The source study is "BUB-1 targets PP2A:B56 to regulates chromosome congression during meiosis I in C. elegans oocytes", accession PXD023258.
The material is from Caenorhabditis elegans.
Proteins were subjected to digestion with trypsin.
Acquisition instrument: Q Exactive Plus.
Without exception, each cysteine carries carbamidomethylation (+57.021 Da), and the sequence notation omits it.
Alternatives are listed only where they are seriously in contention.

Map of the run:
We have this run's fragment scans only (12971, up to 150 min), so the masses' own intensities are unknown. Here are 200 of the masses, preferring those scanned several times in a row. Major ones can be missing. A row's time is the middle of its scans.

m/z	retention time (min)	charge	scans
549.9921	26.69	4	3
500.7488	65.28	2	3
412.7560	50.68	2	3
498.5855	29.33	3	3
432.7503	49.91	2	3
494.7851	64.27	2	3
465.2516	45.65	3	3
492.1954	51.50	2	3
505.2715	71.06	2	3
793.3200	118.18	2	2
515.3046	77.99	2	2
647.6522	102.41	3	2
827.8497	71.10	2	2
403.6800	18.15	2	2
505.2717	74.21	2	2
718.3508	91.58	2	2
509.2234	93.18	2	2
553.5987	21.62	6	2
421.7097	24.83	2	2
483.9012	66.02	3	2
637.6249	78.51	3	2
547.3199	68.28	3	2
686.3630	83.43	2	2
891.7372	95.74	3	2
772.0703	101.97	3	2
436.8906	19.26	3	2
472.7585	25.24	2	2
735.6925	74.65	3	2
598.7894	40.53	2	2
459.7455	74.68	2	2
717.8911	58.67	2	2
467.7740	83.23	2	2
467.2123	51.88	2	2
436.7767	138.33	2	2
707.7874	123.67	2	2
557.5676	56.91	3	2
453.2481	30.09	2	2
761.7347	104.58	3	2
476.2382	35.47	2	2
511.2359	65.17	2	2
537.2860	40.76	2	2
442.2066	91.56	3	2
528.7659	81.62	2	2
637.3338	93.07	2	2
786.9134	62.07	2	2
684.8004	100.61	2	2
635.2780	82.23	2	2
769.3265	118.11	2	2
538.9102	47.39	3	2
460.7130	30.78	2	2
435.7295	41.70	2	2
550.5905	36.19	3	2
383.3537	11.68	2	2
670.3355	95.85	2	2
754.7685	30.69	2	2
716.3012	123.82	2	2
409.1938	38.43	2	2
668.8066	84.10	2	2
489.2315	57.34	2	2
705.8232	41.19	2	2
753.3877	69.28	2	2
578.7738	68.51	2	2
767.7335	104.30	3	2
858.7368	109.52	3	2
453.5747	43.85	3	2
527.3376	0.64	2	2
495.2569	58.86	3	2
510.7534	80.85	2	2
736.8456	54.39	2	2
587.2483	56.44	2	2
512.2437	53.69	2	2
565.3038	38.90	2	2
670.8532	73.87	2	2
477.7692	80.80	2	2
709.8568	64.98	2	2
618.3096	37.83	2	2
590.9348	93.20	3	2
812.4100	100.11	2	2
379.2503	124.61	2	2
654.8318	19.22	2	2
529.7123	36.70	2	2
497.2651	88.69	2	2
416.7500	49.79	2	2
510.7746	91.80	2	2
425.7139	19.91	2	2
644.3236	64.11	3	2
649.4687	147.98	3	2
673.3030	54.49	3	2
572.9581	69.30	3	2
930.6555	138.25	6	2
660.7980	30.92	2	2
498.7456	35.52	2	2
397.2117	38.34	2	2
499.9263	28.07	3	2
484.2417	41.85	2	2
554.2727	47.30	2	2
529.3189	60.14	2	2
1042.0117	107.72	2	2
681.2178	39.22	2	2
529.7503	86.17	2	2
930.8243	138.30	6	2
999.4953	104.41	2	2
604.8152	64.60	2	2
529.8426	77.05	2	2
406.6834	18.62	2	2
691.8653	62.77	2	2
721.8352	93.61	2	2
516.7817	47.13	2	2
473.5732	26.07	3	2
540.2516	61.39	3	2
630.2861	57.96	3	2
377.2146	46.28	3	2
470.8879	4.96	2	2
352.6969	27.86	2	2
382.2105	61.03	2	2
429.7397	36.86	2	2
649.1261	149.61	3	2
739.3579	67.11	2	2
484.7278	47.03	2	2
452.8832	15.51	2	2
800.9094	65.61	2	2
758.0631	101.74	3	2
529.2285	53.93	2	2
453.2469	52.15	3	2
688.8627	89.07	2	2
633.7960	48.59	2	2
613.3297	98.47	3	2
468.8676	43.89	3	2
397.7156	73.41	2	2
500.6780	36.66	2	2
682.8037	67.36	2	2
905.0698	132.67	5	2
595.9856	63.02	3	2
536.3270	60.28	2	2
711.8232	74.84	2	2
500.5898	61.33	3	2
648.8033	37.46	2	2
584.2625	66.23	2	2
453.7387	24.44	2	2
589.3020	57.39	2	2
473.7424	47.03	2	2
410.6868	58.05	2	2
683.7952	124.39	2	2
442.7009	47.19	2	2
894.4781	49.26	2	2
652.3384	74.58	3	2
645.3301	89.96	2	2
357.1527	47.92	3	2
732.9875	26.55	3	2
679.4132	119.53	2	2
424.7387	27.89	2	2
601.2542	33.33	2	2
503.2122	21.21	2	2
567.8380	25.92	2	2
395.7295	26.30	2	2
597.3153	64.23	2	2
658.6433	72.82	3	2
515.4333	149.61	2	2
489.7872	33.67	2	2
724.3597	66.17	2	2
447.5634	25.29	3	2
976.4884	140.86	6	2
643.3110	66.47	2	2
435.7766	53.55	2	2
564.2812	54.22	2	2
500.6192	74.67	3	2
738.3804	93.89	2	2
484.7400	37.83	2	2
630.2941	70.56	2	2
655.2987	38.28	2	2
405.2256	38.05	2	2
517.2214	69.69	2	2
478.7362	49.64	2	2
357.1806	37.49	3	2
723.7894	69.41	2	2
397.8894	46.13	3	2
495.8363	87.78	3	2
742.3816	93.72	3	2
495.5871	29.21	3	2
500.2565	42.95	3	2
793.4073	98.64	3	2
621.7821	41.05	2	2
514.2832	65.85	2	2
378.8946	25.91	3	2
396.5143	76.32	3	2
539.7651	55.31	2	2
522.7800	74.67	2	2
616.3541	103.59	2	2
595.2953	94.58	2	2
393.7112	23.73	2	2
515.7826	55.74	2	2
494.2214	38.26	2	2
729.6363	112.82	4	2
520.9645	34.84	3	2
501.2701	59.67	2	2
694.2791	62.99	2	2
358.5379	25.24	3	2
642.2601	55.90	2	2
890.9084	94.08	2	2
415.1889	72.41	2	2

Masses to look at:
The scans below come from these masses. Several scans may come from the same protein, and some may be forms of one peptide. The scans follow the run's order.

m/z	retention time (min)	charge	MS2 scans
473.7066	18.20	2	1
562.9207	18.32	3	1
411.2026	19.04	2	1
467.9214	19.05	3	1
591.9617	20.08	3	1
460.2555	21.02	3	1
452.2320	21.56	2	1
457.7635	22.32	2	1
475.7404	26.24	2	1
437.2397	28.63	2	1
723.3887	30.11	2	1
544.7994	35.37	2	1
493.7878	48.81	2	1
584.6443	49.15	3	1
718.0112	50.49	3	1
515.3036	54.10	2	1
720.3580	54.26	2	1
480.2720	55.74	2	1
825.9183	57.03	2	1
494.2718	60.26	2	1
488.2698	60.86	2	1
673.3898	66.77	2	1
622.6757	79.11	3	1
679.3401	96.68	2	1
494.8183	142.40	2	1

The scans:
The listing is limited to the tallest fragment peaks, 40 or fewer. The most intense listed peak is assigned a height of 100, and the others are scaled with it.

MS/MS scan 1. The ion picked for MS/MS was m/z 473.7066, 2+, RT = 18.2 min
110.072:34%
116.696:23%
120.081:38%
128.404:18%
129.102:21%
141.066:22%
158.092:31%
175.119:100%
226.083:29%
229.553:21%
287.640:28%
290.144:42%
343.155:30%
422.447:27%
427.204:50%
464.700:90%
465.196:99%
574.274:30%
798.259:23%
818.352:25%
Proposed sequence: QDEFHDR
Conf.: highly likely, 90%
Annotated peaks: 175.12 [y1 +R], 290.14 [y2 +D], 427.20 [y3 +H], 574.27 [y4 +F], 287.64 [y4^2+], 818.35 [y6 +DE], 158.09 [y1-NH3], 343.16 [y5-H2O^2+], 226.08 [b2-H2O], 464.70 [precursor-H2O^2+], 465.20 [precursor-NH3^2+], 110.07 [imm H], 120.08 [imm F]

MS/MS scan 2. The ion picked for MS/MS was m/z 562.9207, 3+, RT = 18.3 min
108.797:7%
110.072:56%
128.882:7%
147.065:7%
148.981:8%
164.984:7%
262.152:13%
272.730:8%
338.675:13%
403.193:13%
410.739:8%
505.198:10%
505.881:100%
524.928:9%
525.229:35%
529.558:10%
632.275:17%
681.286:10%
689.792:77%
Proposed sequence: VAHDVDEDEERESR as its M+1 isotope
Conf.: highly likely, 90%
Annotated peaks: 262.15 [y2 +SR], 338.68 [y5^2+ +ERE], 403.19 [y6^2+ +E], 525.23 [y8^2+ +ED], 632.28 [y10^2+ +VD], 689.79 [y11^2+ +D], 505.88 [y12^3+ +H], 529.56 [y13^3+ +A], 681.29 [y11-NH3^2+], 110.07 [imm H]

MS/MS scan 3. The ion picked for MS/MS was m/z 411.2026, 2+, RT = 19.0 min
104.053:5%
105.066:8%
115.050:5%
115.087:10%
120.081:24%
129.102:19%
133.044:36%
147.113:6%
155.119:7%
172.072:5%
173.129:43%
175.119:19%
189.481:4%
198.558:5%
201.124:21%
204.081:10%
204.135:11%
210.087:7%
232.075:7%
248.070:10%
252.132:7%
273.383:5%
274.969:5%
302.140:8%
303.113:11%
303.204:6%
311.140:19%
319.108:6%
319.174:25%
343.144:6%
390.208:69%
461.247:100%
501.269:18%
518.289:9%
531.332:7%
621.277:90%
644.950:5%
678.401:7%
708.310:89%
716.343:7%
Proposed sequence: NGMQSVGK as its M+1 isotope
Conf.: more likely than not, 75%
Other candidates: anything else, less likely, 25%
Annotated peaks: 147.11 [y1 +K], 204.14 [y2 +G], 303.20 [y3 +V], 518.29 [y5 +QS], 172.07 [b2 +NG], 303.11 [b3 +M], 129.10 [y1-H2O], 501.27 [y5-NH3], 104.05 [imm M]

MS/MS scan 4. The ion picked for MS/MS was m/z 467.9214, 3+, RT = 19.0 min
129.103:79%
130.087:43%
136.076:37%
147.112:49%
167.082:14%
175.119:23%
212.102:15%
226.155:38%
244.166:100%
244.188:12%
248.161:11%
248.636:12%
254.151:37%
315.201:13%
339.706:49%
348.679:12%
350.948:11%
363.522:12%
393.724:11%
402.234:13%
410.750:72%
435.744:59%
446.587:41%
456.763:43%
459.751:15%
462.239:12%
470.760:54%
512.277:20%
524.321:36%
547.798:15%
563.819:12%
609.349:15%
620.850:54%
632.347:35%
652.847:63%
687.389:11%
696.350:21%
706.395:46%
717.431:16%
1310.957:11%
Proposed sequence: PNQRPLPHM(ox)APK
Conf.: almost certain, 99%
Annotated peaks: 147.11 [y1 +K], 244.17 [y2 +P], 315.20 [y3 +A], 462.24 [y4 +M(ox)], 696.35 [y6 +PH], 348.68 [y6^2+], 652.85 [y11^2+], 212.10 [b2 +PN], 248.64 [b4^2+ +QR], 706.40 [b6 +PL], 402.23 [b7^2+ +P], 470.76 [b8^2+ +H], 129.10 [y1-H2O], 130.09 [y1-NH3], 226.16 [y2-H2O], 620.85 [y11-CH4SO^2+], 393.72 [b7-NH3^2+], 446.59 [precursor-CH4SO^3+]

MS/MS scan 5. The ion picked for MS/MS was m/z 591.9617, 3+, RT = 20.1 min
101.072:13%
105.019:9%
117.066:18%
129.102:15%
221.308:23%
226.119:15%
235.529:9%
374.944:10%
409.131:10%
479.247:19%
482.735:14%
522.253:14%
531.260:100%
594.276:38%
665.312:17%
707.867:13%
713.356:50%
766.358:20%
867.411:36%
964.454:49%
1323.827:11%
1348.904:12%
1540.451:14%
Proposed sequence: SGSQKPQPPTTAN(deam)GSSTK
Conf.: highly likely, 90%
Annotated peaks: 479.25 [y5], 594.28 [y6 +N(deam)], 665.31 [y7 +A], 766.36 [y8 +T], 867.41 [y9 +T], 964.45 [y10 +P], 482.74 [y10^2+], 531.26 [y11^2+ +P], 707.87 [y14^2+ +KPQ], 713.36 [b7], 129.10 [y1-H2O], 522.25 [y11-H2O^2+], 117.07 [a2], 226.12 [int PQ], 101.07 [imm Q]

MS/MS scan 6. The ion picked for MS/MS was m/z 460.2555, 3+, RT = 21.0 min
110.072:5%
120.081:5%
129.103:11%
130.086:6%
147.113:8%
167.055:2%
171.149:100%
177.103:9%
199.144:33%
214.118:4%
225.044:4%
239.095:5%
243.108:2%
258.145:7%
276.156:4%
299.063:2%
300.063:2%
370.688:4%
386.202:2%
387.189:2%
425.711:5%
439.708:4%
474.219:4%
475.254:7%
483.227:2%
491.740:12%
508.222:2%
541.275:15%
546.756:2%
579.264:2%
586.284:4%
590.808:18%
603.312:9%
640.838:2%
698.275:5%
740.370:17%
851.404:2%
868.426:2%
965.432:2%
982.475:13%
Proposed sequence: VVVVNQHQAQEK
Conf.: almost certain, 99%
Annotated peaks: 147.11 [y1 +K], 276.16 [y2 +E], 475.25 [y4 +AQ], 603.31 [y5 +Q], 740.37 [y6 +H], 370.69 [y6^2+], 868.43 [y7 +Q], 982.48 [y8 +N], 491.74 [y8^2+], 541.28 [y9^2+ +V], 590.81 [y10^2+ +V], 199.14 [b2 +VV], 129.10 [y1-H2O], 130.09 [y1-NH3], 258.15 [y2-H2O], 386.20 [y3-H2O], 387.19 [y3-NH3], 586.28 [y5-NH3], 851.40 [y7-NH3], 425.71 [y7-H2O^2+], 483.23 [y8-NH3^2+], 171.15 [a2], 214.12 [int VN], 243.11 [int NQ], 110.07 [imm H]

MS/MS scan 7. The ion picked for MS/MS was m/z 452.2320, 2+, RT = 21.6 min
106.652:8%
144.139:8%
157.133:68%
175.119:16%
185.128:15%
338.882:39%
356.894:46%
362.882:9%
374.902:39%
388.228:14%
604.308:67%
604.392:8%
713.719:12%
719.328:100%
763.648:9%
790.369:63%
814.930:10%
Proposed sequence: LADSENVR
Conf.: almost certain, 99%
Annotated peaks: 175.12 [y1 +R], 388.23 [y3 +NV], 604.31 [y5 +SE], 719.33 [y6 +D], 790.37 [y7 +A], 185.13 [b2 +LA], 157.13 [a2]

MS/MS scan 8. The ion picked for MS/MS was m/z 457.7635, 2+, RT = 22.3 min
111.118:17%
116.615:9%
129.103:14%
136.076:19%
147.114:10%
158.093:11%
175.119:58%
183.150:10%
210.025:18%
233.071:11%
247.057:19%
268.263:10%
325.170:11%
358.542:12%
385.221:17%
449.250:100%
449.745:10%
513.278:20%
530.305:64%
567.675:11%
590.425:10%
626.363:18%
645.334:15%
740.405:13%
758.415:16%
Proposed sequence: RIDGALNR
Conf.: about even, 50%
Other candidates: RLDGALNR, about even, 50%
I/L variants: identical fragment masses.
Annotated peaks under the best match: 175.12 [y1 +R], 530.31 [y5], 645.33 [y6 +D], 758.42 [y7 +I], 385.22 [b3 +RID], 513.28 [b5 +GA], 626.36 [b6 +L], 740.41 [b7 +N], 158.09 [y1-NH3], 449.25 [precursor-NH3^2+]

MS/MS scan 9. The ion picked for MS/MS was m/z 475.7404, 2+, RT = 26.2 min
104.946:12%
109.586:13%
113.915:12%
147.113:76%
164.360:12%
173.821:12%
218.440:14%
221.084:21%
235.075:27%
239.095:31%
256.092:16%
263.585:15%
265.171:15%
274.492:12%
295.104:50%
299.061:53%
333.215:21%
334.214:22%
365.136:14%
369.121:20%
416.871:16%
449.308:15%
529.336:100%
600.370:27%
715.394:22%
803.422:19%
Proposed sequence: M(ox)SDAPVSVK as its M+1 isotope
Conf.: almost certain, 99%
Annotated peaks: 147.11 [y1 +K], 333.22 [y3 +SV], 529.34 [y5 +PV], 265.17 [y5^2+], 600.37 [y6 +A], 715.39 [y7 +D], 235.08 [b2 +M(ox)S]

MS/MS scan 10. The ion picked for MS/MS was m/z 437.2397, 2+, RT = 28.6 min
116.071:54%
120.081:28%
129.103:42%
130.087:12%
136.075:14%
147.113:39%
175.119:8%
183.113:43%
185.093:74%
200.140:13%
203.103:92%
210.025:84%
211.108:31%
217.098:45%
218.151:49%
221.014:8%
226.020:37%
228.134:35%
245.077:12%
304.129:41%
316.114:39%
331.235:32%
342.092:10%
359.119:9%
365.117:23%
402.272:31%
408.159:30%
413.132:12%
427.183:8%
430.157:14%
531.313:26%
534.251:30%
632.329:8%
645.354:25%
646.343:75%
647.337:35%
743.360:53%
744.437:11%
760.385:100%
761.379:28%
Proposed sequence: LNDEALAK
Conf.: almost certain, 99%
Annotated peaks: 147.11 [y1 +K], 218.15 [y2 +A], 331.24 [y3 +L], 402.27 [y4 +A], 531.31 [y5 +E], 646.34 [y6 +D], 760.39 [y7 +N], 228.13 [b2 +LN], 129.10 [y1-H2O], 130.09 [y1-NH3], 743.36 [y7-NH3], 211.11 [b2-NH3], 200.14 [a2], 316.11 [int DEA], 359.12 [int NDE], 430.16 [int NDEA]

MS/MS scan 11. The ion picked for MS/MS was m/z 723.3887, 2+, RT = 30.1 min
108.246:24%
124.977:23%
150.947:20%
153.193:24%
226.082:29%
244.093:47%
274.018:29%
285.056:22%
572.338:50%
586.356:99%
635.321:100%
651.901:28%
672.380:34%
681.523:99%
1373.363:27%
Proposed sequence: ENVASTTGVPVDKK as its M+1 isotope
Conf.: about even, 60%
Other candidates: anything else, about even, 40%
Annotated peaks: 586.36 [y5], 244.09 [b2 +EN], 226.08 [b2-H2O]

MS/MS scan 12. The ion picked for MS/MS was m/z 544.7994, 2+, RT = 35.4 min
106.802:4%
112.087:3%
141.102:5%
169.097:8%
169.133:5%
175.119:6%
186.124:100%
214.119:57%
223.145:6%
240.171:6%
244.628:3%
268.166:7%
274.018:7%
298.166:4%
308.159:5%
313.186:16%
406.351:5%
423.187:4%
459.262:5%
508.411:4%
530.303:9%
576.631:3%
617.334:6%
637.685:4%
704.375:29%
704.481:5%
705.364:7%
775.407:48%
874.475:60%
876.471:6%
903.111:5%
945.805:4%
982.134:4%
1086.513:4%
Proposed sequence: NVVASSAGLNR as its M+1 isotope
Conf.: almost certain, 99%
Annotated peaks: 175.12 [y1 +R], 459.26 [y4 +GLN], 530.30 [y5 +A], 617.33 [y6 +S], 704.38 [y7 +S], 775.41 [y8 +A], 874.48 [y9 +V], 214.12 [b2 +NV], 313.19 [b3 +V], 186.12 [a2], 112.09 [imm R-NH3]

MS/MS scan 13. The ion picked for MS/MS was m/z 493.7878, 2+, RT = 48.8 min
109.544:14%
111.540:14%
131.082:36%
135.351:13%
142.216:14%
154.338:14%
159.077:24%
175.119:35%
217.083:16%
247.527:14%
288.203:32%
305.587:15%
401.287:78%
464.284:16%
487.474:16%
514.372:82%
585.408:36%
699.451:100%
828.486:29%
Proposed sequence: ASENAIIIR
Conf.: almost certain, 99%
Annotated peaks: 175.12 [y1 +R], 288.20 [y2 +I], 401.29 [y3 +I], 514.37 [y4 +I], 585.41 [y5 +A], 699.45 [y6 +N], 828.49 [y7 +E], 159.08 [b2 +AS], 131.08 [a2], 217.08 [int SE]

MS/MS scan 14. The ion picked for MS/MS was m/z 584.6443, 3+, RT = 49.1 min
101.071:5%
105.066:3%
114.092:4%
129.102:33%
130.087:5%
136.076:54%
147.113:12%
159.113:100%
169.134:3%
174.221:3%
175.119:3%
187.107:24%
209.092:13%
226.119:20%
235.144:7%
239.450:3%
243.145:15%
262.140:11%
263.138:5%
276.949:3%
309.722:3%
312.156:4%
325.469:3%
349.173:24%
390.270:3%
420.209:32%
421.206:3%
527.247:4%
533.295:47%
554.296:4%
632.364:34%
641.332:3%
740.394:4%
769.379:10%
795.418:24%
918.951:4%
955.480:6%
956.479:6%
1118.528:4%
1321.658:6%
Proposed sequence: SVNKPVDSQYVLASDK as its M+2 isotope
Conf.: almost certain, 99%
Annotated peaks: 147.11 [y1 +K], 262.14 [y2 +D], 349.17 [y3 +S], 420.21 [y4 +A], 533.30 [y5 +L], 632.36 [y6 +V], 795.42 [y7 +Y], 1321.66 [y12], 187.11 [b2 +SV], 740.39 [b7], 955.48 [b9 +SQ], 1118.53 [b10 +Y], 129.10 [y1-H2O], 130.09 [y1-NH3], 159.11 [a2], 235.14 [int YV-CO], 243.15 [int NK], 263.14 [int YV], 312.16 [int PVD], 527.25 [int PVDSQ], 101.07 [imm Q], 136.08 [imm Y], 956.48 [b9 isotope]

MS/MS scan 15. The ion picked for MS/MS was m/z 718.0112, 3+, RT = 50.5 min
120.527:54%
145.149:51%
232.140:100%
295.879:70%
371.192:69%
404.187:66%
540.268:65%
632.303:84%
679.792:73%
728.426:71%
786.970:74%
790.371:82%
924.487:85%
Proposed sequence: IKQEIPSSECSTASLDGDGR as its M+2 isotope
Conf.: about even, 60%
Other candidates: anything else, about even, 40%
Annotated peaks: 232.14 [y2 +GR], 404.19 [y4 +GD], 632.30 [y6 +LD], 790.37 [y8 +AS], 371.19 [int QEI]

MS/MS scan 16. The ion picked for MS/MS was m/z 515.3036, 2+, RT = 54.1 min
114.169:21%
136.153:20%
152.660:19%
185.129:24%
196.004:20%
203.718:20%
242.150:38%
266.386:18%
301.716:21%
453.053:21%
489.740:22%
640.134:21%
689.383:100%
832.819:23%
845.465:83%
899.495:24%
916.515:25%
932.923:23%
Proposed sequence: IAGVGAALTEK
Conf.: highly likely, 90%
Annotated peaks: 689.38 [y7], 845.47 [y9 +GV], 916.52 [y10 +A], 185.13 [b2 +IA], 242.15 [b3 +G]

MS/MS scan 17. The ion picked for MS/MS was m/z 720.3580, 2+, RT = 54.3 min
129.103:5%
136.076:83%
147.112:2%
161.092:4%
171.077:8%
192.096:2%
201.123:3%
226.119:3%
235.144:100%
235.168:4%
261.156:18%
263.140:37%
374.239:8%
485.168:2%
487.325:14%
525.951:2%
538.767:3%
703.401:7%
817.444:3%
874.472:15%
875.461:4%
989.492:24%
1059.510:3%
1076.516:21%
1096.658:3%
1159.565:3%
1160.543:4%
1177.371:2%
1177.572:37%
Proposed sequence: YVTSN(deam)GNSELLNK
Conf.: almost certain, 98%
Annotated peaks: 147.11 [y1 +K], 261.16 [y2 +N], 374.24 [y3 +L], 487.33 [y4 +L], 703.40 [y6 +SE], 817.44 [y7 +N], 874.47 [y8 +G], 989.49 [y9 +N(deam)], 1076.52 [y10 +S], 538.77 [y10^2+], 1177.57 [y11 +T], 263.14 [b2 +YV], 129.10 [y1-H2O], 1159.57 [y11-H2O], 1160.54 [y11-NH3], 235.14 [a2], 201.12 [int VT], 136.08 [imm Y]

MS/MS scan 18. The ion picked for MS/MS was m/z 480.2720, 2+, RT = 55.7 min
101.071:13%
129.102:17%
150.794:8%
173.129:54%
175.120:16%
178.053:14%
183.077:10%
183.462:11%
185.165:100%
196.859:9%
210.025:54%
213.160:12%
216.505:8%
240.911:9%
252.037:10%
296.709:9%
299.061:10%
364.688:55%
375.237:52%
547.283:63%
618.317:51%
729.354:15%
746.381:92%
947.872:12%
Proposed sequence: VLQNESIR as its M+1 isotope
Conf.: highly likely, 95%
Annotated peaks: 175.12 [y1 +R], 375.24 [y3 +SI], 618.32 [y5 +NE], 746.38 [y6 +Q], 213.16 [b2 +VL], 729.35 [y6-NH3], 364.69 [y6-H2O^2+], 185.17 [a2], 101.07 [imm Q]

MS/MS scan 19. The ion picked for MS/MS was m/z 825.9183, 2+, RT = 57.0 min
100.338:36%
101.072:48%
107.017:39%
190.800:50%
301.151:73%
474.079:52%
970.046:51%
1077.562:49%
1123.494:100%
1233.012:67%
Proposed sequence: TAQLLESNTVESETK as its M+1 isotope
Conf.: about even, 45%
Other candidates: anything else, about even, 55%
Annotated peaks: 1123.49 [y10], 301.15 [b3 +TAQ], 101.07 [imm Q]

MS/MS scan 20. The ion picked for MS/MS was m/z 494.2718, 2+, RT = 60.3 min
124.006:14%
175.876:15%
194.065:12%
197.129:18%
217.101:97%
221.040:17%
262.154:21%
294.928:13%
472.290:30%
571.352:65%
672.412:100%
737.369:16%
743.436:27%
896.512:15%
Proposed sequence: VPAERATSR as its M+1 isotope
Conf.: less likely, 35%
Other candidates: anything else, more likely than not, 65%
Annotated peaks: 262.15 [y2 +SR], 197.13 [b2 +VP]

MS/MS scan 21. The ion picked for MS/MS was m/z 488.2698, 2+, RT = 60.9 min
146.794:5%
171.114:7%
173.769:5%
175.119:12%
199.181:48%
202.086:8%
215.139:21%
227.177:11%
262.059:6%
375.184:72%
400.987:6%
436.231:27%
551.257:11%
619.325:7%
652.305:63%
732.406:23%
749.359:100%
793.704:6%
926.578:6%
Proposed sequence: ILPTDNFR
Conf.: almost certain, 99%
Annotated peaks: 175.12 [y1 +R], 436.23 [y3 +NF], 551.26 [y4 +D], 652.31 [y5 +T], 749.36 [y6 +P], 375.18 [y6^2+], 227.18 [b2 +IL], 199.18 [a2]

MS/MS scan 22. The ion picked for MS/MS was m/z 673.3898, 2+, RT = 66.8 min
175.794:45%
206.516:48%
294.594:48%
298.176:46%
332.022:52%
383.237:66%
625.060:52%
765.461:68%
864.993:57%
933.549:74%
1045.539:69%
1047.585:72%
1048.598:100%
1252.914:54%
Proposed sequence: TPVGGPAPPSPVLR as its M+1 isotope
Conf.: about even, 60%
Other candidates: anything else, about even, 40%
Annotated peaks: 765.46 [y7], 383.24 [y7^2+], 933.55 [y9 +PA], 1047.59 [y11 +GG], 298.18 [b3 +TPV]

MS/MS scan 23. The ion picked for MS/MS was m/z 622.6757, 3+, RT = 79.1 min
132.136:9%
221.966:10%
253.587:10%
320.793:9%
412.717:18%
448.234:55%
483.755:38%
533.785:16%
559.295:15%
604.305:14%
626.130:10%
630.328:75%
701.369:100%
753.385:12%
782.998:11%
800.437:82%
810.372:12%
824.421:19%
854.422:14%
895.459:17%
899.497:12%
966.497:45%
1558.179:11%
Proposed sequence: IPNSQAAAAAAVVAAQQQR as its M+1 isotope
Conf.: highly likely, 90%
Annotated peaks: 559.30 [y4], 630.33 [y5 +A], 701.37 [y6 +A], 800.44 [y7 +V], 899.50 [y8 +V], 753.39 [b8], 824.42 [b9 +A], 895.46 [b10 +A], 966.50 [b11 +A]

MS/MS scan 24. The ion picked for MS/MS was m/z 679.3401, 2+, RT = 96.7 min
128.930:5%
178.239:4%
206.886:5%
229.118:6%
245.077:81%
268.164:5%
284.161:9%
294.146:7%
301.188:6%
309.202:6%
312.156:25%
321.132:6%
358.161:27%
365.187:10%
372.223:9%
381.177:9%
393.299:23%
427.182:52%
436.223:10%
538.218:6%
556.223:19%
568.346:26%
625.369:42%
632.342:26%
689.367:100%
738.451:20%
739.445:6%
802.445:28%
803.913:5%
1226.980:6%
Proposed sequence: (pyro)-QSIDELGPVAM(ox)AK
Conf.: almost certain, 99%
Annotated peaks: 365.19 [y3 +M(ox)AK], 436.22 [y4 +A], 632.34 [y6 +PV], 689.37 [y7 +G], 802.45 [y8 +L], 312.16 [b3 +(pyro)-QSI], 427.18 [b4 +D], 556.22 [b5 +E], 301.19 [y3-CH4SO], 372.22 [y4-CH4SO], 568.35 [y6-CH4SO], 625.37 [y7-CH4SO], 738.45 [y8-CH4SO], 294.15 [b3-H2O], 538.22 [b5-H2O], 284.16 [a3], 229.12 [int ID], 245.08 [int DE], 268.16 [int LGP], 358.16 [int IDE]

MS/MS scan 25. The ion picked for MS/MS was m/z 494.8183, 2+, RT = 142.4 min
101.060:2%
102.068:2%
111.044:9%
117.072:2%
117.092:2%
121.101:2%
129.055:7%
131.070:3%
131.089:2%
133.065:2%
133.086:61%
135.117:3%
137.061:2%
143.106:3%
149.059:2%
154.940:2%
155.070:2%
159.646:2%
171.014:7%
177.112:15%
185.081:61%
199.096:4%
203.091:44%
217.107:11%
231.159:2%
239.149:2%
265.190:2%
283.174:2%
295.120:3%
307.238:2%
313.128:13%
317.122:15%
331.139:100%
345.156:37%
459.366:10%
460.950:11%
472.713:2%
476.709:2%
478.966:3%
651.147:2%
Proposed sequence: unidentified

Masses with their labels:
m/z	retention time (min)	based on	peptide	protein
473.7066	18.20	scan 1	QDEFHDR	tag-278
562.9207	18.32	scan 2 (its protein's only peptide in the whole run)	VAHDVDEDEERESR as its M+1 isotope	shn-1 (rests on one peptide)
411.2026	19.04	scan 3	NGMQSVGK as its M+1 isotope (uncertain)	BAT2 N-terminal domain-containing protein (Q9GZI0), if the peptide is right
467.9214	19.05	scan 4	PNQRPLPHM(ox)APK	Flocculation protein FLO11-like (Q94314)
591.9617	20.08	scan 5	SGSQKPQPPTTAN(deam)GSSTK	BAT2 N-terminal domain-containing protein (Q9GZI0)
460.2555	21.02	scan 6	VVVVNQHQAQEK	Flocculation protein FLO11-like (Q94314)
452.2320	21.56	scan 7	LADSENVR	spd-5
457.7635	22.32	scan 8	RIDGALNR (I or L uncertain)	C14B9.8 (or a close relative)
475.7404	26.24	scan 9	M(ox)SDAPVSVK as its M+1 isotope	Flocculation protein FLO11-like (Q94314)
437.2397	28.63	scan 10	LNDEALAK	Flocculation protein FLO11-like (Q94314)
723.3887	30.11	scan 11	ENVASTTGVPVDKK as its M+1 isotope (uncertain)	gld-2, if the peptide is right
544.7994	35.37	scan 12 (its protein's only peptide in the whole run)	NVVASSAGLNR as its M+1 isotope	shn-1 (rests on one peptide)
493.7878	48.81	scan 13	ASENAIIIR	panl-2
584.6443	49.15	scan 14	SVNKPVDSQYVLASDK as its M+2 isotope	Flocculation protein FLO11-like (Q94314)
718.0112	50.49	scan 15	IKQEIPSSECSTASLDGDGR as its M+2 isotope (uncertain)	Flocculation protein FLO11-like (Q94314), if the peptide is right
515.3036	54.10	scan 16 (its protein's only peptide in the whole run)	IAGVGAALTEK	fli-1 (rests on one peptide)
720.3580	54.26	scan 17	YVTSN(deam)GNSELLNK	Flocculation protein FLO11-like (Q94314)
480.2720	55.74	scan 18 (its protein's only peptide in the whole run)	VLQNESIR as its M+1 isotope	Glycosyltransferase family 92 protein (O02308) (rests on one peptide)
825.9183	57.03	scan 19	TAQLLESNTVESETK as its M+1 isotope (only a guess)	tag-278, if the peptide is right
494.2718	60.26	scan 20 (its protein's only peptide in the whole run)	VPAERATSR as its M+1 isotope (only a guess)	rbc-2, if the peptide is right (rests on one peptide)
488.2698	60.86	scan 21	ILPTDNFR	gld-2
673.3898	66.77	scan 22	TPVGGPAPPSPVLR as its M+1 isotope (uncertain)	tag-278, if the peptide is right
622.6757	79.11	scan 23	IPNSQAAAAAAVVAAQQQR as its M+1 isotope	BAT2 N-terminal domain-containing protein (Q9GZI0)
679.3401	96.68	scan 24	(pyro)-QSIDELGPVAM(ox)AK	BAT2 N-terminal domain-containing protein (Q9GZI0)
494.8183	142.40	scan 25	unknown	-

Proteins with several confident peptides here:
- Scans 2 and 12: 2 peptides of Protein shank (shn-1, B7WN72). These scans cover residues 667-677 and 918-931 of its 1140 residues.
- Scans 4, 6, 9, 10, 14 and 17: 6 peptides of Flocculation protein FLO11-like (CELE_ZK154.5, Q94314). These scans cover residues 185-192, 229-241, 300-311, 494-505, 557-572 and 849-857 of its 1105 residues. Scan 15 may belong here too.
- Scans 5, 23 and 24: 3 peptides of BAT2 N-terminal domain-containing protein (CELE_F52G3.1, Q9GZI0). These scans cover residues 206-223, 819-831 and 911-929 of its 1172 residues. Scan 3 may belong here too.